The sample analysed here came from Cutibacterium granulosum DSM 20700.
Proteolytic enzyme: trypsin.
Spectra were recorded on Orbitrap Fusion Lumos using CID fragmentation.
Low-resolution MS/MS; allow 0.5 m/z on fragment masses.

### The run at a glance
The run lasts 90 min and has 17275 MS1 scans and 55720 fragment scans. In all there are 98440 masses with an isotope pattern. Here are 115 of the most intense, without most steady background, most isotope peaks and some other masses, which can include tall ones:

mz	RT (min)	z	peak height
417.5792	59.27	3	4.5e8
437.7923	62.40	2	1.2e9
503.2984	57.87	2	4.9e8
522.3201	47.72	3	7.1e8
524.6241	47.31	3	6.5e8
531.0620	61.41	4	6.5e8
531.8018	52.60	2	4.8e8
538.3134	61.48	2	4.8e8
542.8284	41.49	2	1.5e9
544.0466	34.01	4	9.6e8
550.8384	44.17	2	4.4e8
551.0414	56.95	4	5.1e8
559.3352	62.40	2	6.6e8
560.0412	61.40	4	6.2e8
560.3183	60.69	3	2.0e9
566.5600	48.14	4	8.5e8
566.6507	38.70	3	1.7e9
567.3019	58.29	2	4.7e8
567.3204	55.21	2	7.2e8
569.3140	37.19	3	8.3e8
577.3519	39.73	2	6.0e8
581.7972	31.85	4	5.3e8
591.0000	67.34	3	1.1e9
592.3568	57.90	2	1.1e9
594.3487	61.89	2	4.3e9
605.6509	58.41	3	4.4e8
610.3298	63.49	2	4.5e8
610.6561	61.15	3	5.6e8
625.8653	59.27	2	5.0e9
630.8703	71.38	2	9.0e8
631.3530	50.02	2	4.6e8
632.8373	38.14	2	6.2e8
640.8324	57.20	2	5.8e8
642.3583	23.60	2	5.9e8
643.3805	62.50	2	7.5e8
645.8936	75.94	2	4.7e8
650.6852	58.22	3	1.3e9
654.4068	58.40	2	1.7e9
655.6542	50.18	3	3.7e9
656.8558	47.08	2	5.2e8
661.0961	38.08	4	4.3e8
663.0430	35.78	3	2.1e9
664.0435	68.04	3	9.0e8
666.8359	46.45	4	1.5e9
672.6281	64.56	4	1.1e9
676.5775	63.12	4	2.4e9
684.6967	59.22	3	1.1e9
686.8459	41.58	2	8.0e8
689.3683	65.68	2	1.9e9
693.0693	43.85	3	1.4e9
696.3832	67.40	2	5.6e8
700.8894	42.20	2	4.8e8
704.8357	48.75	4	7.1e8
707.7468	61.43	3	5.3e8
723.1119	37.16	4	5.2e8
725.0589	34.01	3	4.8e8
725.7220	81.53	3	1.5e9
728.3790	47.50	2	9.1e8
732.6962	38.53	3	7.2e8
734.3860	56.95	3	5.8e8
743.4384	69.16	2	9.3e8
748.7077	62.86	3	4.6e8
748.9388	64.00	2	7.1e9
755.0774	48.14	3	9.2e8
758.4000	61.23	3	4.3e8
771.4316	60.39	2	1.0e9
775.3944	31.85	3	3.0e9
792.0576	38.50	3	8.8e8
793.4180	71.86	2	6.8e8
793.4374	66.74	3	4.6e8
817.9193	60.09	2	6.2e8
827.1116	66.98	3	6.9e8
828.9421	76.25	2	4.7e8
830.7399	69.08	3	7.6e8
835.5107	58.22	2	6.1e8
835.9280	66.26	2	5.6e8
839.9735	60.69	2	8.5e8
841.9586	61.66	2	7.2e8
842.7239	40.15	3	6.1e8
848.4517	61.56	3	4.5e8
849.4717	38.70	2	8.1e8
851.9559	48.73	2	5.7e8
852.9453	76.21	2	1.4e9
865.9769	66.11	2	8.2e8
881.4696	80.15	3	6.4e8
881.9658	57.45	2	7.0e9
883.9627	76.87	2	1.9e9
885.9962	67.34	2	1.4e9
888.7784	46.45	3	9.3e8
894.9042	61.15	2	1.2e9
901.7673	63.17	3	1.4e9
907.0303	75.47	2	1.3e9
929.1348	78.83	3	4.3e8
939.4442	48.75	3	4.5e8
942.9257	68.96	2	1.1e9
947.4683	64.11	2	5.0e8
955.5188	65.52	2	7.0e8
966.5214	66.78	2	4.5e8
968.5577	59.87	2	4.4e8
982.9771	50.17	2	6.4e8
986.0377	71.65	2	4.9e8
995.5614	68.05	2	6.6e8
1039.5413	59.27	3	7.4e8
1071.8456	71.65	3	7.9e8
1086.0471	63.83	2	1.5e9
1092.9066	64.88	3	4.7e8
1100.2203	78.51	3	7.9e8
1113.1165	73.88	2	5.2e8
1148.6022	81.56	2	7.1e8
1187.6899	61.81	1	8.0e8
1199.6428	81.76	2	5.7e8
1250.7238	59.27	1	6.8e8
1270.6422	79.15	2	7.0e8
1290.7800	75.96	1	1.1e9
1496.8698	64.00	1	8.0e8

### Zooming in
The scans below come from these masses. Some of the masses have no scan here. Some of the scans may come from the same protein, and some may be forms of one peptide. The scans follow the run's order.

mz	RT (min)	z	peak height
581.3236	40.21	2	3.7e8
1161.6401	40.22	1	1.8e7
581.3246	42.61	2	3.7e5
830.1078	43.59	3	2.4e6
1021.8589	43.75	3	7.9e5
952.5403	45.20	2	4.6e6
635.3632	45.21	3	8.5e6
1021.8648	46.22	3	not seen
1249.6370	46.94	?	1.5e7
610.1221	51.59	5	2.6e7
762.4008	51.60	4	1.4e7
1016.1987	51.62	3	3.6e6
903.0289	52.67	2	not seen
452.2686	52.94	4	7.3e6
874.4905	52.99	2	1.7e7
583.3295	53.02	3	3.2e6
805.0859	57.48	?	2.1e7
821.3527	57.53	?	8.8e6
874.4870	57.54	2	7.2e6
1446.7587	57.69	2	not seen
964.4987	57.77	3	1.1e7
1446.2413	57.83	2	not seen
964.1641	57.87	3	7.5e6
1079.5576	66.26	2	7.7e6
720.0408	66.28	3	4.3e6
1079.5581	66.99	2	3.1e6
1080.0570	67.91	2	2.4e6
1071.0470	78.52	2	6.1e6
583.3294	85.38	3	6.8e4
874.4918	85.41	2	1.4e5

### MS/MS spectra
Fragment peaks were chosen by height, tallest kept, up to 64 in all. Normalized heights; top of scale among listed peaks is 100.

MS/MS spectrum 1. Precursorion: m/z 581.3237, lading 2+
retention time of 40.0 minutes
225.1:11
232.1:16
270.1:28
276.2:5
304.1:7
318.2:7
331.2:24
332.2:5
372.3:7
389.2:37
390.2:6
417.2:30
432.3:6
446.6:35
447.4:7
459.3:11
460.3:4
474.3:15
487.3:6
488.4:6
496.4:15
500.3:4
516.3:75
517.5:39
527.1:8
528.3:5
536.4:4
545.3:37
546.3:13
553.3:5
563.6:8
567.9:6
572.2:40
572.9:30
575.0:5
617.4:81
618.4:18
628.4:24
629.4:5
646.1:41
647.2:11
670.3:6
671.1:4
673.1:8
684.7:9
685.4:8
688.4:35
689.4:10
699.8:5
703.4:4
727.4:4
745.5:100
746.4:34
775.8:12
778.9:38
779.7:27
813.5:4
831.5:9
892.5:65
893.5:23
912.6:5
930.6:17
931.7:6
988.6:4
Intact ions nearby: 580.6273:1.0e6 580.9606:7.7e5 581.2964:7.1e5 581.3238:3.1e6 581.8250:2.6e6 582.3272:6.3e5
Matched peaks: 232.1 is y(2)+ +GR | 331.2 is y(3)+ +V | 459.3 is y(4)+ +Q | 516.3 is y(5)+ +G | 617.4 is y(6)+ +T | 688.4 is y(7)+ +A | 745.5 is y(8)+ +G | 892.5 is y(9)+ +F | 496.4 is y(10)++ +V | 270.1 is b(3)+ +LGV | 417.2 is b(4)+ +F | 474.3 is b(5)+ +G | 545.3 is b(6)+ +A | 703.4 is b(8)+ +TG | 831.5 is b(9)+ +Q | 930.6 is b(10)+ +V | 727.4 is y(8)-H2O+ | 628.4 is b(7)-H2O+ | 685.4 is b(8)-H2O+ | 813.5 is b(9)-H2O+ | 912.6 is b(10)-H2O+ | 389.2 is a(4)+ | 572.2 is parent-H2O++ | 460.3 is y(4)+ isotope | 546.3 is b(6)+ isotope | 618.4 is y(6)+ isotope | 689.4 is y(7)+ isotope | 746.4 is y(8)+ isotope | 893.5 is y(9)+ isotope | 931.7 is b(10)+ isotope
Possible identities:
1. LGVFGATGQVGR, probability 0.99
Protein: Aspartate-semialdehyde dehydrogenase (asd, U1EYL2)

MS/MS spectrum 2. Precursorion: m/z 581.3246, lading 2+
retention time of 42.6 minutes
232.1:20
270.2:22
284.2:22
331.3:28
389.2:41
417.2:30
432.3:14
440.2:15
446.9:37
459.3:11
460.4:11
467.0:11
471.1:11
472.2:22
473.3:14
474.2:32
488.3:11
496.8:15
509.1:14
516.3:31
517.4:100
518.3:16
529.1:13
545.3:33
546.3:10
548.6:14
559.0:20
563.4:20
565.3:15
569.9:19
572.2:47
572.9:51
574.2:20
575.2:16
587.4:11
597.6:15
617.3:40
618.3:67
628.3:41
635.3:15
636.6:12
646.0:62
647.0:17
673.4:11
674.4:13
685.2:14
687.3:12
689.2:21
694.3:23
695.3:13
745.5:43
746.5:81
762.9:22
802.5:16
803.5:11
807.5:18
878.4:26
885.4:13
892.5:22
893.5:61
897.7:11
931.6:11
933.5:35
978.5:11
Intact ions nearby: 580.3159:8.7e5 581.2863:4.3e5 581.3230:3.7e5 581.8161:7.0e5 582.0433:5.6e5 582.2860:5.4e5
Same precursor as scan 1, but 3 min later. The peaks in common include scan 1's b(6)+, y(2)+, y(3)+, y(4)+, y(5)+, y(6)+, y(8)+ and y(9)+.
Matched peaks: 232.1 is y(2)+ +GR | 331.3 is y(3)+ +V | 459.3 is y(4)+ +Q | 516.3 is y(5)+ +G | 617.3 is y(6)+ +T | 745.5 is y(8)+ +GA | 892.5 is y(9)+ +F | 446.9 is y(9)++ | 270.2 is b(3)+ +LGV | 417.2 is b(4)+ +F | 474.2 is b(5)+ +G | 545.3 is b(6)+ +A | 628.3 is b(7)-H2O+ | 389.2 is a(4)+ | 572.2 is parent-H2O++ | 546.3 is b(6)+ isotope
Possible identities:
1. LGVFGATGQVGR, probability 0.99
Protein: Aspartate-semialdehyde dehydrogenase (asd, U1EYL2)

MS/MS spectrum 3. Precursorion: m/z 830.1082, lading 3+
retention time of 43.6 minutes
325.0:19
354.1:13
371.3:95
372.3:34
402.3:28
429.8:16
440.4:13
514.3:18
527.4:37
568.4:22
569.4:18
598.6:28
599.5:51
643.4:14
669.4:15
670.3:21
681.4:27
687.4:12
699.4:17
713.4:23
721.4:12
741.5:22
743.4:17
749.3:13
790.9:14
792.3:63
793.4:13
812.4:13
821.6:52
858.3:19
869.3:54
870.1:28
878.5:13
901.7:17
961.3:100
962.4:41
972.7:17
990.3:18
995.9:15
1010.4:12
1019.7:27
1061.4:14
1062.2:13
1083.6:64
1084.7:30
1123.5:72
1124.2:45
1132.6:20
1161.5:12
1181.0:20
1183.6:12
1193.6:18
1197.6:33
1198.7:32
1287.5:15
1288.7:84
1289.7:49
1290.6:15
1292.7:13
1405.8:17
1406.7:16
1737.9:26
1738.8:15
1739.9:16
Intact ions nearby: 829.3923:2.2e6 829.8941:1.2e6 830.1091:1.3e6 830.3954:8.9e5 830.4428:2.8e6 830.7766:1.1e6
Matched peaks: 643.4 is y(5)+ | 1083.6 is y(9)+ | 1197.6 is y(10)+ +N | 599.5 is y(10)++ | 713.4 is y(12)++ +EV | 961.3 is y(17)++ | 1010.4 is y(18)++ +V | 1181.0 is y(21)++ +DPQ | 568.4 is b(5)+ | 1405.8 is b(13)+ | 749.3 is y(20)+++ or b(20)+++ | 1123.5 is y(20)++ or b(20)++ | 1084.7 is y(9)+ isotope | 1406.7 is b(13)+ isotope
Possible identities:
1. KDPQVPLVVSEVNPEDVNERPK, probability 0.90
Protein: Aspartate-semialdehyde dehydrogenase (asd, U1EYL2)

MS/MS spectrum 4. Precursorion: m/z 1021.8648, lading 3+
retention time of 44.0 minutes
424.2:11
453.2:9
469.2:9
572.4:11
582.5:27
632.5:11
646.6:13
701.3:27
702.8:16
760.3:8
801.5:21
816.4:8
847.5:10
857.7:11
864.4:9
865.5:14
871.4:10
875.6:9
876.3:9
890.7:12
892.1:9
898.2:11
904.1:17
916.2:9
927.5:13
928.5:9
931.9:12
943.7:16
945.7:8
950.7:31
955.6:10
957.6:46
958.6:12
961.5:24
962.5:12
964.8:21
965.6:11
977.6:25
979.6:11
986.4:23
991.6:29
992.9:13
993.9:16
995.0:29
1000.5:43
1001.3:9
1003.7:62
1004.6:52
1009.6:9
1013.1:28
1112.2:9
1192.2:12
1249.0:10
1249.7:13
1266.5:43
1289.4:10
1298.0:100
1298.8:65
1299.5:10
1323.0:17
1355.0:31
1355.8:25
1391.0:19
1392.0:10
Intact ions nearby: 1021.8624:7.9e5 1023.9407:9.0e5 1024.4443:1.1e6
Matched peaks: 572.4 is y(5)+ | 701.3 is y(6)+ +E | 816.4 is y(7)+ +D | 582.5 is y(10)++ +PLH | 646.6 is y(11)++ +K | 801.5 is y(14)++ +PVL | 945.7 is y(17)++ +AAM(ox) | 1112.2 is y(20)++ +TTM | 1192.2 is y(21)++ +C(cam) | 1249.0 is y(22)++ +N | 1298.0 is y(23)++ +P | 1355.0 is y(24)++ +N | 927.5 is y(25)+++ +A | 469.2 is b(5)+ | 950.7 is b(18)++
Possible identities:
1. GIIANPNC(cam)TTMAAM(ox)PVLKPLHDEAGLRR with an M+1 precursor, probability 0.55
2. GIIANPNC(cam)TTM(ox)AAMPVLKPLHDEAGLRR with an M+1 precursor, probability 0.15
3. GIIANPN(deam)C(cam)TTMAAM(ox)PVLKPLHDEAGLRR, probability 0.15
Protein: Aspartate-semialdehyde dehydrogenase (asd, U1EYL2)

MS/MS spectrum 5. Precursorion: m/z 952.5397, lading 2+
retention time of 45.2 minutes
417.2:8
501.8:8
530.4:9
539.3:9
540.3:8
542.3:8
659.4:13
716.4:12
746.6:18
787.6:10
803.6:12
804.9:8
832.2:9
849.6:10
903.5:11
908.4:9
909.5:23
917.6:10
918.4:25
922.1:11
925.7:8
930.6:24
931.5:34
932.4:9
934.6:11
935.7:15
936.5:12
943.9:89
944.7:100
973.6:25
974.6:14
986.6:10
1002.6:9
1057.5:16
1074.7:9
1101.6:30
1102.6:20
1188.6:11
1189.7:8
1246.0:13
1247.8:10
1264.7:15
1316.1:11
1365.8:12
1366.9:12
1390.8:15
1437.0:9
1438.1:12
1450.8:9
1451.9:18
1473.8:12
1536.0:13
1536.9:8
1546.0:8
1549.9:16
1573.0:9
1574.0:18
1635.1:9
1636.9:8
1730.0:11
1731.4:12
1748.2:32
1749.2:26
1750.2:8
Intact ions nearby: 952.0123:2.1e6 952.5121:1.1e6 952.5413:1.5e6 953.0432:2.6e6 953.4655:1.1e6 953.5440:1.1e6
Matched peaks: 659.4 is y(7)+ | 716.4 is y(8)+ +G | 973.6 is y(11)+ +AVS | 1264.7 is y(13)+ +YQ | 1365.8 is y(14)+ +T | 1437.0 is y(15)+ +A | 1536.0 is y(16)+ +V | 1635.1 is y(17)+ +V | 1748.2 is y(18)+ +L | 539.3 is b(5)+ | 931.5 is b(8)+ +TYQ | 1002.6 is b(9)+ +A | 1188.6 is b(11)+ +VS | 1574.0 is b(16)+ | 1730.0 is b(18)+ +GV | 1247.8 is y(13)-NH3+ | 903.5 is a(8)+ | 803.6 is b(7)+ or y(9)+ | 1101.6 is y(12)+ or b(10)+ | 943.9 is parent-H2O++ | 932.4 is b(8)+ isotope | 974.6 is y(11)+ isotope | 1189.7 is b(11)+ isotope | 1366.9 is y(14)+ isotope | 1536.9 is y(16)+ isotope | 1749.2 is y(18)+ isotope
Possible identities:
1. RLVVATYQAVSGSGLAGVR, probability 0.99
Protein: Aspartate-semialdehyde dehydrogenase (asd, U1EYL2)

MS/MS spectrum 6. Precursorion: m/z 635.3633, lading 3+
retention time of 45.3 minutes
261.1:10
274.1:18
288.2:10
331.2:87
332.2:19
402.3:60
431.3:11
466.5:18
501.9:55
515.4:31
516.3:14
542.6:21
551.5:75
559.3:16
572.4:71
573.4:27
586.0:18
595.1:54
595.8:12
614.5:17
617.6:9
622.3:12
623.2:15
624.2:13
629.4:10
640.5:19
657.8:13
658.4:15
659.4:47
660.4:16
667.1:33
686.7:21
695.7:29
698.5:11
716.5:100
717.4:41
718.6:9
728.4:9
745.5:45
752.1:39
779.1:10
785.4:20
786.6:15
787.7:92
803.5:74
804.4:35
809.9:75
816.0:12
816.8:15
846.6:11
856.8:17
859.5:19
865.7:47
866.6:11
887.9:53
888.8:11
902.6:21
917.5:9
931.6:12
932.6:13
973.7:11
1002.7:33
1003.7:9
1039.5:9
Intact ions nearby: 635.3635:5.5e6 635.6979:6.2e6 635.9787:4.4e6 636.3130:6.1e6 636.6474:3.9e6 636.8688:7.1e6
Same neutral mass as scan 5, in a different charge state and at about the same time. Recurring here: scan 5's b(8)+, b(9)+, y(7)+, y(8)+ and y(11)+.
Matched peaks: 274.1 is y(2)+ +VR | 331.2 is y(3)+ +G | 402.3 is y(4)+ +A | 515.4 is y(5)+ +L | 572.4 is y(6)+ +G | 659.4 is y(7)+ +S | 716.5 is y(8)+ +G | 902.6 is y(10)+ +VS | 973.7 is y(11)+ +A | 640.5 is b(6)+ | 931.6 is b(8)+ +YQ | 466.5 is b(8)++ | 1002.7 is b(9)+ +A | 501.9 is b(9)++ | 595.1 is b(11)++ +VS | 667.1 is b(13)++ +GS | 695.7 is b(14)++ +G | 752.1 is b(15)++ +L | 787.7 is b(16)++ +A | 816.0 is b(17)++ +G | 865.7 is b(18)++ +V | 586.0 is b(11)-H2O++ | 614.5 is b(12)-H2O++ | 551.5 is y(12)++ or b(10)++ | 803.5 is y(9)+ or b(7)+ | 629.4 is parent-H2O+++ | 516.3 is y(5)+ isotope | 573.4 is y(6)+ isotope | 660.4 is y(7)+ isotope | 717.4 is y(8)+ isotope | 1003.7 is b(9)+ isotope
Possible identities:
1. RLVVATYQAVSGSGLAGVR, probability 0.99
Protein: Aspartate-semialdehyde dehydrogenase (asd, U1EYL2)

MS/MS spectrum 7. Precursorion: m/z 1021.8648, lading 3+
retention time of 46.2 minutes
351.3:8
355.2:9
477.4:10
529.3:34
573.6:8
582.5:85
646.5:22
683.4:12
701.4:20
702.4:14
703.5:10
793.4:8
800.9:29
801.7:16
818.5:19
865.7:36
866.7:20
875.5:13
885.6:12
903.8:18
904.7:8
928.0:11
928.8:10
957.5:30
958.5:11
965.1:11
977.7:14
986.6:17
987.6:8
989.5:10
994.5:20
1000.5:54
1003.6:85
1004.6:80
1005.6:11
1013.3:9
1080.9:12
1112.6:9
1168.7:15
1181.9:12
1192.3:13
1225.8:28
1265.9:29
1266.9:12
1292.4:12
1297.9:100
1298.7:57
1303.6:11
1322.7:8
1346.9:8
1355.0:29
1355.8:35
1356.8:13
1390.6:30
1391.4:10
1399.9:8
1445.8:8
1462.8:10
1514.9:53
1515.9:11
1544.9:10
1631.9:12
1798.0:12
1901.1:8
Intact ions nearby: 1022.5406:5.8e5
Matched peaks: 701.4 is y(6)+ | 351.3 is y(6)++ | 477.4 is y(8)++ +HD | 582.5 is y(10)++ +PL | 646.5 is y(11)++ +K | 800.9 is y(14)++ +PVL | 1192.3 is y(21)++ | 1297.9 is y(23)++ +PN | 865.7 is y(23)+++ | 1355.0 is y(24)++ +N | 903.8 is y(24)+++ | 1390.6 is y(25)++ +A | 965.1 is y(26)+++ +I | 355.2 is b(4)+ | 1462.8 is b(14)+ | 1181.9 is b(22)++ | 683.4 is y(6)-H2O+ | 1303.6 is a(13)+
Possible identities:
1. GIIANPNC(cam)TTM(ox)AAMPVLKPLHDEAGLRR with an M+1 precursor, probability 0.80
Protein: Aspartate-semialdehyde dehydrogenase (asd, U1EYL2), if the peptide is right

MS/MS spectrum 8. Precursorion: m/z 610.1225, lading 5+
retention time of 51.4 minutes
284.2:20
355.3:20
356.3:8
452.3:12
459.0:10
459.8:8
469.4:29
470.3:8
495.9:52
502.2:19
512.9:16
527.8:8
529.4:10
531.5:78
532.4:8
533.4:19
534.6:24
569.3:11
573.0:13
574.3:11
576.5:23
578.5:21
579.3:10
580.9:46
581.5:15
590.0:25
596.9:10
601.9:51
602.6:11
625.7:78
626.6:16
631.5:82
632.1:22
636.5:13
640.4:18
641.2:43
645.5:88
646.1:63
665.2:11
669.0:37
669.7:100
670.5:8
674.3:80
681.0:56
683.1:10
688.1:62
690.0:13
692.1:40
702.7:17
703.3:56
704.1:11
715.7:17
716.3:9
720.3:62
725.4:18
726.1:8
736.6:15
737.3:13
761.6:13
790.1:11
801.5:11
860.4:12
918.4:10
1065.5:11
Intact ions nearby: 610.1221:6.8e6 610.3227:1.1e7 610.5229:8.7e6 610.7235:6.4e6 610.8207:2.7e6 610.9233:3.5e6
Matched peaks: 601.9 is y(16)+++ | 625.7 is y(17)+++ +A | 669.0 is y(18)+++ +M | 736.6 is y(20)+++ +TT | 790.1 is y(21)+++ +C(cam) | 860.4 is y(23)+++ +PN | 284.2 is b(3)+ +GII | 355.3 is b(4)+ +A | 469.4 is b(5)+ +N | 452.3 is b(5)-NH3+ | 470.3 is b(5)+ isotope
Possible identities:
1. GIIANPNC(cam)TTMAAMPVLKPLHDEAGLRR, probability 0.99
Protein: Aspartate-semialdehyde dehydrogenase (asd, U1EYL2)

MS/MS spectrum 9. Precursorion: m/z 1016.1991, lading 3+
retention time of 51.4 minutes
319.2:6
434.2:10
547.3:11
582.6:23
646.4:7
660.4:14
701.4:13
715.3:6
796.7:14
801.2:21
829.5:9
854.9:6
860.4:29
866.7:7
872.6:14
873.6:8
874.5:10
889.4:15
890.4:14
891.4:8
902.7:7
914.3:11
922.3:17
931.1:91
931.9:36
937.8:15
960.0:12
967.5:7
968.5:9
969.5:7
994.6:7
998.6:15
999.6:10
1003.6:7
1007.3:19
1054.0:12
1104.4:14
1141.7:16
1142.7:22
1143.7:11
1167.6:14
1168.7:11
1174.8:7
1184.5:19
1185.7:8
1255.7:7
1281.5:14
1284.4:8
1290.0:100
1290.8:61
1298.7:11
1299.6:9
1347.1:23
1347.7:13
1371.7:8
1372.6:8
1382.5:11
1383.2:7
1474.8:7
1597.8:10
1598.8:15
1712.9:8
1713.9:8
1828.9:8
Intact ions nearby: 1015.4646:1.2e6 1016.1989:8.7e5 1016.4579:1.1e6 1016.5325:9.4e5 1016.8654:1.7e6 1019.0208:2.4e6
Matched peaks: 701.4 is y(6)+ | 582.6 is y(10)++ | 646.4 is y(11)++ +K | 801.2 is y(14)++ +PVL | 866.7 is y(15)++ +M | 937.8 is y(17)++ +AA | 1054.0 is y(19)++ +TM | 1104.4 is y(20)++ +T | 1184.5 is y(21)++ +C(cam) | 1290.0 is y(23)++ +PN | 860.4 is y(23)+++ | 1347.1 is y(24)++ +N | 1382.5 is y(25)++ +A | 1298.7 is b(13)-NH3+ | 1299.6 is b(13)-NH3+ isotope
Possible identities:
1. GIIANPNC(cam)TTMAAMPVLKPLHDEAGLRR, probability 0.90
Protein: Aspartate-semialdehyde dehydrogenase (asd, U1EYL2)

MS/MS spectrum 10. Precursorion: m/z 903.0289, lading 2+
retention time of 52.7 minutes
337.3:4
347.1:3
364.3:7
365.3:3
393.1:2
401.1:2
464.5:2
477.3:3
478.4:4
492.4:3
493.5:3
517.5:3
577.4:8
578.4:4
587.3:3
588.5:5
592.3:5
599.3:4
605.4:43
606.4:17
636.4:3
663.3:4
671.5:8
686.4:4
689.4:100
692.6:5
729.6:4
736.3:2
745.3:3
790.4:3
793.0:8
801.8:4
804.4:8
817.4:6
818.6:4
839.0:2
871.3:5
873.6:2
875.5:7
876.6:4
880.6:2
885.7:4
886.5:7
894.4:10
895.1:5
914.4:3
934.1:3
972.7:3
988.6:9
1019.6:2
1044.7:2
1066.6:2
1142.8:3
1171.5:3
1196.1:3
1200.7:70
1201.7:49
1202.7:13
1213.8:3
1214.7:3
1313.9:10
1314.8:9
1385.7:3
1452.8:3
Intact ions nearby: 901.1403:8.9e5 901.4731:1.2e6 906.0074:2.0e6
Matched peaks: 592.3 is y(5)+ | 663.3 is y(6)+ +A | 875.5 is y(8)+ +LV | 988.6 is y(9)+ +L | 1200.7 is y(11)+ +PD | 1313.9 is y(12)+ +I | 839.0 is y(15)++ +ILH | 492.4 is b(4)+ | 605.4 is b(5)+ +I | 817.4 is b(7)+ +PD | 1142.8 is b(10)+ +LLV | 1213.8 is b(11)+ +A | 745.3 is y(7)-NH3+ | 337.3 is b(3)-H2O+ | 587.3 is b(5)-H2O+ | 588.5 is b(5)-NH3+ | 464.5 is a(4)+ | 577.4 is a(5)+ | 606.4 is b(5)+ isotope | 818.6 is b(7)+ isotope | 876.6 is y(8)+ isotope | 1201.7 is y(11)+ isotope | 1314.8 is y(12)+ isotope
Possible identities:
1. KILHIPDLLVAGTC(cam)VR, probability 0.99
Protein: Aspartate-semialdehyde dehydrogenase (asd, U1EYL2)

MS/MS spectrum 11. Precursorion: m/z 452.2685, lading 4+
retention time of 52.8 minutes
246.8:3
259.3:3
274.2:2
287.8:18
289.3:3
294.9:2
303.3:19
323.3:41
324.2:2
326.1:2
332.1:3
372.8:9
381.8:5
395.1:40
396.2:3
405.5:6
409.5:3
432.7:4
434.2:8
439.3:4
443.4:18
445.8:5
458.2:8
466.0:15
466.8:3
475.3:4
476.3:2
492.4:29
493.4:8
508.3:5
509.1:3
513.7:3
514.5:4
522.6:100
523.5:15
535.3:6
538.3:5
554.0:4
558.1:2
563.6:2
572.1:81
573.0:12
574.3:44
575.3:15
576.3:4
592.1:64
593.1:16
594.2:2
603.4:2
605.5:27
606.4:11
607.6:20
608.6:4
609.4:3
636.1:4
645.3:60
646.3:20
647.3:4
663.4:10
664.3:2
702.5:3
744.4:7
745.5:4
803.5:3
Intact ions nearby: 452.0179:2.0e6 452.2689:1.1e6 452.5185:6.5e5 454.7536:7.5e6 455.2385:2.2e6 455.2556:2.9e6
Matched peaks: 274.2 is y(2)+ +VR | 434.2 is y(3)+ +C(cam) | 535.3 is y(4)+ +T | 663.4 is y(6)+ +AG | 492.4 is b(4)+ | 605.5 is b(5)+ +I | 303.3 is b(5)++ | 702.5 is b(6)+ +P | 466.0 is b(8)++ +DL | 522.6 is b(9)++ +L | 572.1 is b(10)++ +V | 607.6 is b(11)++ +A | 574.3 is y(5)-H2O+ | 645.3 is y(6)-H2O+ | 744.4 is y(7)-H2O+ | 475.3 is b(4)-NH3+ | 493.4 is b(4)+ isotope | 606.4 is b(5)+ isotope | 664.3 is y(6)+ isotope
Possible identities:
1. KILHIPDLLVAGTC(cam)VR with an M+1 precursor, probability 0.99
Protein: Aspartate-semialdehyde dehydrogenase (asd, U1EYL2)

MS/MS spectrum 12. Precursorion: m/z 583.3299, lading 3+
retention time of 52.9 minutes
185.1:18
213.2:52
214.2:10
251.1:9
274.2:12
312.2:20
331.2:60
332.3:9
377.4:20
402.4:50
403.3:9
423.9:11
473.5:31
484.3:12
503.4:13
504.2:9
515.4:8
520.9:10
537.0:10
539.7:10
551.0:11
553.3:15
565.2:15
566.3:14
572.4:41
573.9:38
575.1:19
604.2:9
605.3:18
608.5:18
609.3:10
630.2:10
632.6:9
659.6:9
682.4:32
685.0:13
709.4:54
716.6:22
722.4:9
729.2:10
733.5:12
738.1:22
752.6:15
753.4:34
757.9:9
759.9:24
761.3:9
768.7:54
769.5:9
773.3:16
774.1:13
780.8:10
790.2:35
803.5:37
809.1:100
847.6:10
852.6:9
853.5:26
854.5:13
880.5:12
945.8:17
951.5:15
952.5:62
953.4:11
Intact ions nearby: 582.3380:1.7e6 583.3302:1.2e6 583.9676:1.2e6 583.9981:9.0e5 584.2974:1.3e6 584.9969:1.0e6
Compared with scan 6, the neutral mass is about 156.10 Da lighter. Shared peaks include that scan's y(2)+, y(3)+, y(4)+, y(5)+, y(6)+, y(7)+ and y(8)+. Moved by the same mass, divided by the ion's charge: scan 6's b(6)+ to 484.3 (b(5)+ here), b(16)++ to 709.4 (b(15)++ here), b(17)++ to 738.1 (b(16)++ here).
Matched peaks: 274.2 is y(2)+ +VR | 331.2 is y(3)+ +G | 402.4 is y(4)+ +A | 515.4 is y(5)+ +L | 572.4 is y(6)+ +G | 659.6 is y(7)+ +S | 716.6 is y(8)+ +G | 803.5 is y(9)+ +S | 768.7 is y(16)++ | 213.2 is b(2)+ +LV | 312.2 is b(3)+ +V | 484.3 is b(5)+ +AT | 945.8 is b(9)+ | 473.5 is b(9)++ | 709.4 is b(15)++ | 738.1 is b(16)++ +G | 403.3 is y(4)+ isotope
Possible identities:
1. LVVATYQAVSGSGLAGVR, probability 0.99
Protein: Aspartate-semialdehyde dehydrogenase (asd, U1EYL2)

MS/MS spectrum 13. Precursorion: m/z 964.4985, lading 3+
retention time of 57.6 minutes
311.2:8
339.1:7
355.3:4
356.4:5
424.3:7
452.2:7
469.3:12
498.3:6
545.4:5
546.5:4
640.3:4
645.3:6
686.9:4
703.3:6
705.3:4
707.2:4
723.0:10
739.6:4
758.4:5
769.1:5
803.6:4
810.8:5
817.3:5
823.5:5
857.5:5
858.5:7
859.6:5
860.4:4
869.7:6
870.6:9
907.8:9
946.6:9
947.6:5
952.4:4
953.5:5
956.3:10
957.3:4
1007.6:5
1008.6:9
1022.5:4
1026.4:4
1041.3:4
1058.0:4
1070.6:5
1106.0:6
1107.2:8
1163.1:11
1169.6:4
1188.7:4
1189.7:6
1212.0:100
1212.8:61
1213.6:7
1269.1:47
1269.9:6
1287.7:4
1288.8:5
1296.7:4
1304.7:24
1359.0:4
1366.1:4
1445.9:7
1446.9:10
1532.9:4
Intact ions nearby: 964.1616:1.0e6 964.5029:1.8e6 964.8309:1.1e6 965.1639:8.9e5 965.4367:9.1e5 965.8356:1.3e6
Against scan 9, this peptide measures about 155.10 Da lighter. Shifted by that mass, divided by the ion's charge: scan 9's y(23)++ to 1212.0 (y(22)++ here), y(24)++ to 1269.1 (y(23)++ here), y(25)++ to 1304.7 (y(24)++ here).
Matched peaks: 545.4 is y(5)+ | 1007.6 is y(9)+ | 723.0 is y(13)++ | 1106.0 is y(20)++ | 1212.0 is y(22)++ +PN(deam) | 1269.1 is y(23)++ +N | 1304.7 is y(24)++ +A | 907.8 is y(25)+++ +I | 355.3 is b(4)+ | 469.3 is b(5)+ +N | 452.2 is b(5)-NH3+
Possible identities:
1. GIIANPN(deam)C(cam)TTMAAMPVLKPLHDEAGLR, probability 0.55
2. GIIANPNC(cam)TTMAAMPVLKPLHDEAGLR with an M+1 precursor, probability 0.25
3. GIIAN(deam)PNC(cam)TTMAAMPVLKPLHDEAGLR, probability 0.05
The 1 Da shift has two readings: isotope or deamidation.
Protein: Aspartate-semialdehyde dehydrogenase (asd, U1EYL2)

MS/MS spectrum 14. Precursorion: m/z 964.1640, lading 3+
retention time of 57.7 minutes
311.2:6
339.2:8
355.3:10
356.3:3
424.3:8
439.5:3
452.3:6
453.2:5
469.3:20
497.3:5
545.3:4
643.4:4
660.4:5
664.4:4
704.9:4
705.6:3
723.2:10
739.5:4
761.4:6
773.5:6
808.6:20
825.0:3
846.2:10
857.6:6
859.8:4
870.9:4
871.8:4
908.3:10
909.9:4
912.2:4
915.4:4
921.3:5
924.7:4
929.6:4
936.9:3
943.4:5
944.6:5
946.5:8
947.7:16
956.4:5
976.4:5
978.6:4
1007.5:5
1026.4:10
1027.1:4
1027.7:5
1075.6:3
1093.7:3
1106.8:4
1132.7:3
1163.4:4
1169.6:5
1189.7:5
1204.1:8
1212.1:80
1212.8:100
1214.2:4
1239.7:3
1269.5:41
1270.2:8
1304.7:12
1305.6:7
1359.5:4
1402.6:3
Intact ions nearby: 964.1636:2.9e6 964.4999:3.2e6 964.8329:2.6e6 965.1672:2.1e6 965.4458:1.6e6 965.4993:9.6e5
Relative to scan 9, the neutral mass is about 156.11 Da lighter. Moved by the same mass, divided by the ion's charge: scan 9's y(6)+ to 545.3 (y(5)+ here), y(14)++ to 723.2 (y(13)++ here), y(20)++ to 1026.4 (y(19)++ here), y(23)++ to 1212.1 (y(22)++ here).
Matched peaks: 545.3 is y(5)+ | 660.4 is y(6)+ +D | 1007.5 is y(9)+ +PLH | 723.2 is y(13)++ | 1026.4 is y(19)++ | 1212.1 is y(22)++ +PNC(cam) | 846.2 is y(23)+++ +N | 355.3 is b(4)+ | 469.3 is b(5)+ +N | 452.3 is b(5)-NH3+ | 356.3 is b(4)+ isotope
Possible identities:
1. GIIANPNC(cam)TTMAAMPVLKPLHDEAGLR, probability 0.90
Protein: Aspartate-semialdehyde dehydrogenase (asd, U1EYL2)

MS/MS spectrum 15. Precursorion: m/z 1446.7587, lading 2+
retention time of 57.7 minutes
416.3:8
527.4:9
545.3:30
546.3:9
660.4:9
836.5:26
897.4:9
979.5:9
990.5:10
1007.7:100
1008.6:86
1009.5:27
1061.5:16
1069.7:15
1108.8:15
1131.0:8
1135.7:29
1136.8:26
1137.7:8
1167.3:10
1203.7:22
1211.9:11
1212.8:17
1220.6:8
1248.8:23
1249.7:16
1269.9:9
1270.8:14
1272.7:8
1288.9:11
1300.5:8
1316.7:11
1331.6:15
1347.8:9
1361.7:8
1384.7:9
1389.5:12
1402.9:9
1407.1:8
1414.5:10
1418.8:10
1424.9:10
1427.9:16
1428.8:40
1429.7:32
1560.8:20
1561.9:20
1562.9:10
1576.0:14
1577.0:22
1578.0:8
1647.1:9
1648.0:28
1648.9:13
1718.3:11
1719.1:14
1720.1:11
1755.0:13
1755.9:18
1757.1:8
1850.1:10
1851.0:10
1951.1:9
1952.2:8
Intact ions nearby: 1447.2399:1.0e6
Matched peaks: 416.3 is y(4)+ | 545.3 is y(5)+ +E | 660.4 is y(6)+ +D | 1007.7 is y(9)+ +PLH | 1135.7 is y(10)+ +K | 1248.8 is y(11)+ +L | 1347.8 is y(12)+ +V | 1576.0 is y(14)+ +MP | 1647.1 is y(15)+ +A | 1211.9 is y(22)++ | 1755.9 is b(17)+ | 527.4 is y(5)-H2O+ | 1427.9 is y(13)-NH3+ | 1428.8 is b(14)-H2O+ | 1418.8 is a(14)+ | 546.3 is y(5)+ isotope | 1136.8 is y(10)+ isotope | 1249.7 is y(11)+ isotope | 1429.7 is b(14)-H2O+ isotope | 1757.1 is b(17)+ isotope
Possible identities:
1. GIIANPNC(cam)TTMAAMPVLKPLHDEAGLR with an M+2 precursor, probability 0.75
2. GIIANPN(deam)C(cam)TTMAAMPVLKPLHDEAGLR with an M+1 precursor, probability 0.10
The 1 Da shift has two readings: isotope or deamidation.
Protein: Aspartate-semialdehyde dehydrogenase (asd, U1EYL2)

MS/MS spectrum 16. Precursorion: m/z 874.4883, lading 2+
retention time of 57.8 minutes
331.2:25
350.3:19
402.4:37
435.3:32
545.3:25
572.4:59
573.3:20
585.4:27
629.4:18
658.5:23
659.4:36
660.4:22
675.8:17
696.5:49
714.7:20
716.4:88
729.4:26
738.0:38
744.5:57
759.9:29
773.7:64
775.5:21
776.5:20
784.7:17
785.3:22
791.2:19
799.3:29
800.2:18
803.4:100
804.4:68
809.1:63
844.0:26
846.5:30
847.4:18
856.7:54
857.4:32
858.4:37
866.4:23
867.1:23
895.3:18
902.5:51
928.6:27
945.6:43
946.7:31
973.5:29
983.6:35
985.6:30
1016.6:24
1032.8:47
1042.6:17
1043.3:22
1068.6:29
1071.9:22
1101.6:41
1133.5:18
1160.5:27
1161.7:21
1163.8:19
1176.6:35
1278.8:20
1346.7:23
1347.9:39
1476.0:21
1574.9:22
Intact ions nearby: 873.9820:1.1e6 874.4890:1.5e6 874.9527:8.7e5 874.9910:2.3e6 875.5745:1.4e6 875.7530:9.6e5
The same neutral mass as scan 12, at another charge, but 5 min later. Recurring here: scan 12's b(9)+, y(3)+, y(6)+, y(7)+, y(8)+ and y(9)+.
Matched peaks: 331.2 is y(3)+ +GVR | 572.4 is y(6)+ +GLA | 659.4 is y(7)+ +S | 716.4 is y(8)+ +G | 803.4 is y(9)+ +S | 902.5 is y(10)+ +V | 973.5 is y(11)+ +A | 1101.6 is y(12)+ +Q | 775.5 is b(7)+ | 846.5 is b(8)+ +A | 945.6 is b(9)+ +V | 1176.6 is b(12)+ +SGS | 1346.7 is b(14)+ +GL | 629.4 is b(6)-H2O+ | 928.6 is b(9)-NH3+ | 402.4 is y(4)+ or y(9)++ | 573.3 is y(6)+ isotope | 847.4 is b(8)+ isotope | 946.7 is b(9)+ isotope
Possible identities:
1. LVVATYQAVSGSGLAGVR, probability 0.99
Protein: Aspartate-semialdehyde dehydrogenase (asd, U1EYL2)

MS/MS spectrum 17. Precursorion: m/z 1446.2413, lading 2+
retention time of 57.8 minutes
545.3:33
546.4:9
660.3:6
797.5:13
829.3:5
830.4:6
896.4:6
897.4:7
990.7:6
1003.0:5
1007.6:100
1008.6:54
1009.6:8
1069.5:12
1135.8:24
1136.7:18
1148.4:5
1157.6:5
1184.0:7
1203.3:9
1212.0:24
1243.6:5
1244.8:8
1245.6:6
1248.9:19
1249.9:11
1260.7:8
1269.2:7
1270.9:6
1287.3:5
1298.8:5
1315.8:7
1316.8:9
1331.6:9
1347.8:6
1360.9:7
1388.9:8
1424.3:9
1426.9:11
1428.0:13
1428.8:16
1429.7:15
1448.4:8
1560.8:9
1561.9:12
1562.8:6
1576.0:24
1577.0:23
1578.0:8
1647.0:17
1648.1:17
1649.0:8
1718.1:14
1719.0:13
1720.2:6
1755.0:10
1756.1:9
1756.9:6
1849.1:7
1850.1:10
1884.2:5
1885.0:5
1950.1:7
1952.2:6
Relative to scan 14, this peptide measures about 1.00 Da heavier. Shared peaks include scan 14's y(5)+, y(6)+ and y(9)+.
Matched peaks: 545.3 is y(5)+ | 660.3 is y(6)+ +D | 797.5 is y(7)+ +H | 1007.6 is y(9)+ +PL | 1135.8 is y(10)+ +K | 1248.9 is y(11)+ +L | 1347.8 is y(12)+ +V | 1576.0 is y(14)+ +MP | 1647.0 is y(15)+ +A | 1718.1 is y(16)+ +A | 1849.1 is y(17)+ +M | 1950.1 is y(18)+ +T | 1269.2 is y(23)++ | 1316.8 is b(13)+ | 1885.0 is b(18)+ | 990.7 is y(9)-NH3+ | 1426.9 is y(13)-H2O+ | 1203.3 is y(22)-H2O++ | 1157.6 is b(11)-NH3+ | 1298.8 is b(13)-H2O+ | 546.4 is y(5)+ isotope | 1008.6 is y(9)+ isotope | 1136.7 is y(10)+ isotope | 1249.9 is y(11)+ isotope | 1577.0 is y(14)+ isotope | 1648.1 is y(15)+ isotope | 1719.0 is y(16)+ isotope | 1850.1 is y(17)+ isotope
Possible identities:
1. GIIANPN(deam)C(cam)TTMAAMPVLKPLHDEAGLR, probability 0.65
2. GIIAN(deam)PNC(cam)TTMAAMPVLKPLHDEAGLR, probability 0.20
Protein: Aspartate-semialdehyde dehydrogenase (asd, U1EYL2)

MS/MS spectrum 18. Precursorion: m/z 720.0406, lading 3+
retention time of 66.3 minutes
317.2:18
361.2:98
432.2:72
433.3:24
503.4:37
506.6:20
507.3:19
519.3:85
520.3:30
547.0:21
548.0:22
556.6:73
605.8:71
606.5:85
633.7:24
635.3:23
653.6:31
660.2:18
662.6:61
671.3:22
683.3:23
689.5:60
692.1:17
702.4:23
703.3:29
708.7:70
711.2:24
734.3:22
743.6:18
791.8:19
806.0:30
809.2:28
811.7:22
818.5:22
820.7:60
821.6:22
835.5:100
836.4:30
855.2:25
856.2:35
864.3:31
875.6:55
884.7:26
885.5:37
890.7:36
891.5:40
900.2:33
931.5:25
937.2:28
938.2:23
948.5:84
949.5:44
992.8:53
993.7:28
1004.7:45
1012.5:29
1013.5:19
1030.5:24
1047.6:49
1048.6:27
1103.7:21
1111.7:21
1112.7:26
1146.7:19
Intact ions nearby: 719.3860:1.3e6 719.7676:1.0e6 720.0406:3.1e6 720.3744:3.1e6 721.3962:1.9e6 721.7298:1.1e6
Matched peaks: 361.2 is y(2)+ +WR | 432.2 is y(3)+ +A | 519.3 is y(4)+ +S | 835.5 is y(7)+ +DNS | 948.5 is y(8)+ +I | 1047.6 is y(9)+ +V | 1146.7 is y(10)+ +V | 708.7 is y(14)++ | 671.3 is b(6)+ | 1012.5 is b(11)+ | 1111.7 is b(12)+ +V | 556.6 is b(12)++ | 605.8 is b(13)++ +V | 662.6 is b(14)++ +I | 820.7 is b(17)++ +DNS | 864.3 is b(18)++ +S | 992.8 is b(20)++ +AW | 702.4 is y(6)-H2O+ | 703.3 is y(6)-NH3+ | 931.5 is y(8)-NH3+ | 1030.5 is y(9)-NH3+ | 711.2 is b(15)-H2O++ | 855.2 is b(18)-H2O++ | 890.7 is b(19)-H2O++ | 433.3 is y(3)+ isotope | 520.3 is y(4)+ isotope | 836.4 is y(7)+ isotope | 949.5 is y(8)+ isotope | 1013.5 is b(11)+ isotope | 1048.6 is y(9)+ isotope
Possible identities:
1. QFAPQVAAAGAVVIDNSSAWR, probability 0.99
Protein: Aspartate-semialdehyde dehydrogenase (asd, U1EYL2)

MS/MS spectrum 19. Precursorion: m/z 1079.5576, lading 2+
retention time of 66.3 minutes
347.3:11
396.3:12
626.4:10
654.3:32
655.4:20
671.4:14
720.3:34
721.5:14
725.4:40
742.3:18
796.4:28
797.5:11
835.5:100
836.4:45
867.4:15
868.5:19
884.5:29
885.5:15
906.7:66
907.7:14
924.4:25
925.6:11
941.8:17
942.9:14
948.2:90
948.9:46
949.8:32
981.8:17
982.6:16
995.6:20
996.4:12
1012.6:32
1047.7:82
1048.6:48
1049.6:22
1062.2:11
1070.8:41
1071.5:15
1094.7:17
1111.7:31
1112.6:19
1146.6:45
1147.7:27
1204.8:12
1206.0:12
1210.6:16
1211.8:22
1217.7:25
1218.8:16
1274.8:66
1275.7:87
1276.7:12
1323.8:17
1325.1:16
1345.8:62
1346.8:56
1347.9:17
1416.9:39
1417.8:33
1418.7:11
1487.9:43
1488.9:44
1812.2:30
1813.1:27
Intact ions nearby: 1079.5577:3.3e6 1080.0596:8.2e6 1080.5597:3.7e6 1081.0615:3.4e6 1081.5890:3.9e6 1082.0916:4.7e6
The same neutral mass as scan 18, at another charge and at about the same time. Shared peaks include scan 18's b(6)+, b(11)+, b(12)+, y(7)+, y(9)+ and y(10)+.
Matched peaks: 720.3 is y(6)+ | 835.5 is y(7)+ +D | 1047.7 is y(9)+ +VI | 1146.6 is y(10)+ +V | 1217.7 is y(11)+ +A | 1274.8 is y(12)+ +G | 1345.8 is y(13)+ +A | 1416.9 is y(14)+ +A | 1487.9 is y(15)+ +A | 1812.2 is y(18)+ +PQV | 906.7 is y(18)++ | 347.3 is b(3)+ +QFA | 671.4 is b(6)+ +PQV | 742.3 is b(7)+ +A | 884.5 is b(9)+ +AA | 1012.6 is b(11)+ +GA | 1111.7 is b(12)+ +V | 1210.6 is b(13)+ +V | 1323.8 is b(14)+ +I | 654.3 is b(6)-NH3+ | 725.4 is b(7)-NH3+ | 796.4 is b(8)-NH3+ | 867.4 is b(9)-NH3+ | 924.4 is b(10)-NH3+ | 995.6 is b(11)-NH3+ | 1094.7 is b(12)-NH3+ | 941.8 is b(10)+ or y(19)++ | 1070.8 is parent-H2O++ | 721.5 is y(6)+ isotope | 797.5 is b(8)-NH3+ isotope | 836.4 is y(7)+ isotope | 885.5 is b(9)+ isotope | 925.6 is b(10)-NH3+ isotope | 996.4 is b(11)-NH3+ isotope | 1048.6 is y(9)+ isotope | 1112.6 is b(12)+ isotope | 1147.7 is y(10)+ isotope | 1218.8 is y(11)+ isotope | 1346.8 is y(13)+ isotope | 1417.8 is y(14)+ isotope | 1488.9 is y(15)+ isotope | 1813.1 is y(18)+ isotope
Possible identities:
1. QFAPQVAAAGAVVIDNSSAWR, probability 0.99
Protein: Aspartate-semialdehyde dehydrogenase (asd, U1EYL2)

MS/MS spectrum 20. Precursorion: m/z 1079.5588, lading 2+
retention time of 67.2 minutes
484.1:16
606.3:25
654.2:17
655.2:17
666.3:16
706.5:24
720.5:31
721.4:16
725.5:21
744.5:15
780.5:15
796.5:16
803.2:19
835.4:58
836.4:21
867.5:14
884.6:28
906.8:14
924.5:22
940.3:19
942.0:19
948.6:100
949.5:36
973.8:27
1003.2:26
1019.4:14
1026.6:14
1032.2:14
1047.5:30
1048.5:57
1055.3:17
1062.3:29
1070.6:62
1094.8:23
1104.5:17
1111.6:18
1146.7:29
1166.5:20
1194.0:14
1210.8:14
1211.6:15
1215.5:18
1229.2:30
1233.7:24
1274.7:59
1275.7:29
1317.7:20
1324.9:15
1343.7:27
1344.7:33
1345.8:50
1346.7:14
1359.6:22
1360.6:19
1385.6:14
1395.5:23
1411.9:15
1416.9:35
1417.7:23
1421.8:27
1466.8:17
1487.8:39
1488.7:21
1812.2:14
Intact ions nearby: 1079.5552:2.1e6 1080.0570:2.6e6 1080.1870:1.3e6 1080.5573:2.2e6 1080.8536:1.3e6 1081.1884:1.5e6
Same precursor as scan 19. Recurring here: scan 19's y(9)+, y(10)+, y(12)+, y(13)+, y(14)+, y(15)+, y(18)+ and y(18)++.
Matched peaks: 606.3 is y(5)+ | 720.5 is y(6)+ +N | 835.4 is y(7)+ +D | 948.6 is y(8)+ +I | 1047.5 is y(9)+ +V | 1146.7 is y(10)+ +V | 1274.7 is y(12)+ +GA | 1345.8 is y(13)+ +A | 1416.9 is y(14)+ +A | 1487.8 is y(15)+ +A | 744.5 is y(15)++ | 1812.2 is y(18)+ +PQV | 906.8 is y(18)++ | 942.0 is y(19)++ +A | 884.6 is b(9)+ | 1111.6 is b(12)+ +GAV | 1210.8 is b(13)+ +V | 725.5 is b(7)-NH3+ | 796.5 is b(8)-NH3+ | 867.5 is b(9)-NH3+ | 924.5 is b(10)-NH3+ | 1421.8 is b(15)-NH3+ | 1070.6 is parent-H2O++ | 721.4 is y(6)+ isotope | 836.4 is y(7)+ isotope | 949.5 is y(8)+ isotope | 1275.7 is y(12)+ isotope | 1346.7 is y(13)+ isotope | 1417.7 is y(14)+ isotope | 1488.7 is y(15)+ isotope
Possible identities:
1. QFAPQVAAAGAVVIDNSSAWR, probability 0.99
Protein: Aspartate-semialdehyde dehydrogenase (asd, U1EYL2)

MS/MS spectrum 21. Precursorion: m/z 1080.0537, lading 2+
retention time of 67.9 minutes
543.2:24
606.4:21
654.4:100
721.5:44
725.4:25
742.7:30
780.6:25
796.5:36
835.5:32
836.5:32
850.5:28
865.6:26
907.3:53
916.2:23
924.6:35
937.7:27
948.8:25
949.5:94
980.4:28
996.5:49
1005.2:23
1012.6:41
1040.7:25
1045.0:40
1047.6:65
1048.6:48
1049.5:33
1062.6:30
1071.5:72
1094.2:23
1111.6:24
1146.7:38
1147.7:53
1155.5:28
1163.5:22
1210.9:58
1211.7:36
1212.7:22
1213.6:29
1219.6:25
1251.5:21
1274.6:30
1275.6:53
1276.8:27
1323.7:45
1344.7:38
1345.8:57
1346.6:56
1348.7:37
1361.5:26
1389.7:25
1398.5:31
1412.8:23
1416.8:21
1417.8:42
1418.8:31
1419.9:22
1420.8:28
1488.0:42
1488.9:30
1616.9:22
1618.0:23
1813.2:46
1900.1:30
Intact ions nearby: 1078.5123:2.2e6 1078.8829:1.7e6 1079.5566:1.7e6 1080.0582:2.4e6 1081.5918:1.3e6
Relative to scan 20, this peptide measures about 0.99 Da heavier. Recurring here: scan 20's b(12)+, b(13)+ and y(5)+.
Matched peaks: 606.4 is y(5)+ | 721.5 is y(6)+ +N(deam) | 836.5 is y(7)+ +D | 949.5 is y(8)+ +I | 1048.6 is y(9)+ +V | 1147.7 is y(10)+ +V | 1275.6 is y(12)+ +GA | 1417.8 is y(14)+ +AA | 907.3 is y(18)++ | 742.7 is b(7)+ | 1012.6 is b(11)+ | 1111.6 is b(12)+ +V | 1210.9 is b(13)+ +V | 654.4 is b(6)-NH3+ | 725.4 is b(7)-NH3+ | 796.5 is b(8)-NH3+ | 924.6 is b(10)-NH3+ | 1420.8 is b(15)-H2O+ | 1071.5 is parent-H2O++ | 1049.5 is y(9)+ isotope | 1211.7 is b(13)+ isotope | 1418.8 is y(14)+ isotope
Possible identities:
1. QFAPQVAAAGAVVIDN(deam)SSAWR, probability 0.95
Protein: Aspartate-semialdehyde dehydrogenase (asd, U1EYL2)

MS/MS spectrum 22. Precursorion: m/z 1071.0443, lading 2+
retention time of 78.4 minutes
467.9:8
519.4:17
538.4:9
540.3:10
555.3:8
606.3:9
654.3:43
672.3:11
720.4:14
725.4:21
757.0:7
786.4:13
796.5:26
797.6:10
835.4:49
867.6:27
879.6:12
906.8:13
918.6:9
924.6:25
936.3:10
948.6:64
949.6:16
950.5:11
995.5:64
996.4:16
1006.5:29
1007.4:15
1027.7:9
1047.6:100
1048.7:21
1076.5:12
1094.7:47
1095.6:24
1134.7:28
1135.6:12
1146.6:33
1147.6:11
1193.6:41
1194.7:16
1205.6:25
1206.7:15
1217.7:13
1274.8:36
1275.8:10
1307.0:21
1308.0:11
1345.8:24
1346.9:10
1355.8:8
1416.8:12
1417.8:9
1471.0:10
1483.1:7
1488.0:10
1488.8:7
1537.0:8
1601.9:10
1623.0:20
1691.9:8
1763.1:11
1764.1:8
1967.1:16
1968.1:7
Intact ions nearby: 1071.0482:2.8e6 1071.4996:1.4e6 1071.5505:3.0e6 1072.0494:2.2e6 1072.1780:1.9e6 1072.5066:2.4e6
Relative to scan 18, this peptide measures about 17.03 Da lighter. The peaks in common include scan 18's y(4)+, y(7)+, y(8)+, y(9)+ and y(10)+. Shifted by that mass: that scan's b(6)+ to 654.3, b(11)+ to 995.5, b(12)+ to 1094.7.
Matched peaks: 519.4 is y(4)+ | 606.3 is y(5)+ +S | 720.4 is y(6)+ +N | 835.4 is y(7)+ +D | 948.6 is y(8)+ +I | 1047.6 is y(9)+ +V | 1146.6 is y(10)+ +V | 1217.7 is y(11)+ +A | 1274.8 is y(12)+ +G | 1345.8 is y(13)+ +A | 1416.8 is y(14)+ +A | 1488.0 is y(15)+ +A | 906.8 is y(18)++ +PQV | 555.3 is b(5)+ | 654.3 is b(6)+ +V | 725.4 is b(7)+ +A | 796.5 is b(8)+ +A | 867.6 is b(9)+ +A | 924.6 is b(10)+ +G | 995.5 is b(11)+ +A | 1094.7 is b(12)+ +V | 1193.6 is b(13)+ +V | 1307.0 is b(14)+ +I | 1623.0 is b(17)+ +DNS | 1967.1 is b(20)+ +SAW | 538.4 is b(5)-NH3+ | 1691.9 is b(18)-H2O+ | 1763.1 is b(19)-H2O+ | 797.6 is b(8)+ isotope | 949.6 is y(8)+ isotope | 996.4 is b(11)+ isotope | 1048.7 is y(9)+ isotope | 1095.6 is b(12)+ isotope | 1147.6 is y(10)+ isotope | 1194.7 is b(13)+ isotope | 1275.8 is y(12)+ isotope | 1308.0 is b(14)+ isotope | 1346.9 is y(13)+ isotope | 1417.8 is y(14)+ isotope | 1488.8 is y(15)+ isotope | 1764.1 is b(19)-H2O+ isotope | 1968.1 is b(20)+ isotope
Possible identities:
1. (pyro)-QFAPQVAAAGAVVIDNSSAWR, probability 0.99
Protein: Aspartate-semialdehyde dehydrogenase (asd, U1EYL2)

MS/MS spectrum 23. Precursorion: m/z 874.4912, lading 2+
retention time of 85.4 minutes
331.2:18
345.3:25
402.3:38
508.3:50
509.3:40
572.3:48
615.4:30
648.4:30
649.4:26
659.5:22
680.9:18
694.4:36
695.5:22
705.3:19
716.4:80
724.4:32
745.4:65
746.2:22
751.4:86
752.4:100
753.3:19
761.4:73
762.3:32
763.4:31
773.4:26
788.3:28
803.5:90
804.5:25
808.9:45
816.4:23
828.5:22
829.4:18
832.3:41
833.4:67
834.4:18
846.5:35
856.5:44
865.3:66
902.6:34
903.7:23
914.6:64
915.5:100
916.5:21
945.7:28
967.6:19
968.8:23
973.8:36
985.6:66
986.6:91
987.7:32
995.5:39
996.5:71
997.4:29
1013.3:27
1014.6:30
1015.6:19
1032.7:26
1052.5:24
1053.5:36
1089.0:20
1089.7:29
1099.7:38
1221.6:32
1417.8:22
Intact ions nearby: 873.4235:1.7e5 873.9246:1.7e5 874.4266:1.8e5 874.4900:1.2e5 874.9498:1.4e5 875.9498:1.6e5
The same neutral mass as scan 12, in a different charge state, but 33 min later. Shared peaks include scan 12's b(9)+, y(3)+, y(4)+, y(6)+, y(7)+, y(8)+ and y(9)+.
Matched peaks: 331.2 is y(3)+ +GVR | 402.3 is y(4)+ +A | 572.3 is y(6)+ +GL | 659.5 is y(7)+ +S | 716.4 is y(8)+ +G | 803.5 is y(9)+ +S | 902.6 is y(10)+ +V | 846.5 is b(8)+ | 945.7 is b(9)+ +V | 1032.7 is b(10)+ +S | 1089.7 is b(11)+ +G | 1417.8 is b(15)+ | 828.5 is b(8)-H2O+ | 1014.6 is b(10)-H2O+ | 865.3 is parent-H2O++ | 804.5 is y(9)+ isotope | 903.7 is y(10)+ isotope | 1015.6 is b(10)-H2O+ isotope
Possible identities:
1. LVVATYQAVSGSGLAGVR, probability 0.90
Protein: Aspartate-semialdehyde dehydrogenase (asd, U1EYL2)

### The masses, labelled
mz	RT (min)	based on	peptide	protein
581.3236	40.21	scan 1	LGVFGATGQVGR	asd
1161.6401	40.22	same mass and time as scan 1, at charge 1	LGVFGATGQVGR	asd
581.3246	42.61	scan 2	LGVFGATGQVGR	asd
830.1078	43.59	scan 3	KDPQVPLVVSEVNPEDVNERPK	asd
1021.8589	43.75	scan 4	GIIANPNC(cam)TTMAAM(ox)PVLKPLHDEAGLRR with an M+1 precursor (modification uncertain)	asd
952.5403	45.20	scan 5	RLVVATYQAVSGSGLAGVR	asd
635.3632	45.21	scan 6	RLVVATYQAVSGSGLAGVR	asd
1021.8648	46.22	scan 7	GIIANPNC(cam)TTM(ox)AAMPVLKPLHDEAGLRR with an M+1 precursor (uncertain)	asd, if the peptide is right
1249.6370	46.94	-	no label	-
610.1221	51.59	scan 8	GIIANPNC(cam)TTMAAMPVLKPLHDEAGLRR	asd
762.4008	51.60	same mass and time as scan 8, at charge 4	GIIANPNC(cam)TTMAAMPVLKPLHDEAGLRR	asd
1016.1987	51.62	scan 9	GIIANPNC(cam)TTMAAMPVLKPLHDEAGLRR	asd
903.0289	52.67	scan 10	KILHIPDLLVAGTC(cam)VR	asd
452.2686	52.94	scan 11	KILHIPDLLVAGTC(cam)VR with an M+1 precursor	asd
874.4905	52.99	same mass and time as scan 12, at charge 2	LVVATYQAVSGSGLAGVR	asd
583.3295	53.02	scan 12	LVVATYQAVSGSGLAGVR	asd
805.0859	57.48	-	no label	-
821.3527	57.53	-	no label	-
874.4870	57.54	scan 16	LVVATYQAVSGSGLAGVR	asd
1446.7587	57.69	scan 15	GIIANPNC(cam)TTMAAMPVLKPLHDEAGLR with an M+2 precursor (uncertain)	asd
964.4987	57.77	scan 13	GIIANPN(deam)C(cam)TTMAAMPVLKPLHDEAGLR (uncertain)	asd
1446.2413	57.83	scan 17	GIIANPN(deam)C(cam)TTMAAMPVLKPLHDEAGLR (uncertain)	asd
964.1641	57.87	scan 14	GIIANPNC(cam)TTMAAMPVLKPLHDEAGLR	asd
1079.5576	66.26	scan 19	QFAPQVAAAGAVVIDNSSAWR	asd
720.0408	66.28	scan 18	QFAPQVAAAGAVVIDNSSAWR	asd
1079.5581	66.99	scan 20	QFAPQVAAAGAVVIDNSSAWR	asd
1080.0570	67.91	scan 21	QFAPQVAAAGAVVIDN(deam)SSAWR	asd
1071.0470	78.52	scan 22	(pyro)-QFAPQVAAAGAVVIDNSSAWR	asd
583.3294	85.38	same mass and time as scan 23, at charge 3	LVVATYQAVSGSGLAGVR	asd
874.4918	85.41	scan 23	LVVATYQAVSGSGLAGVR	asd

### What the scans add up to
- Scans 1, 2, 3, 4, 5, 6, 8, 9, 10, 11, 12, 13, 14, 15, 16, 17, 18, 19, 20, 21, 22 and 23: 8 peptides of Aspartate-semialdehyde dehydrogenase (asd, U1EYL2). These scans cover residues 3-14, 77-165 and 230-245 of its 340 residues. Scan 7 may belong here too.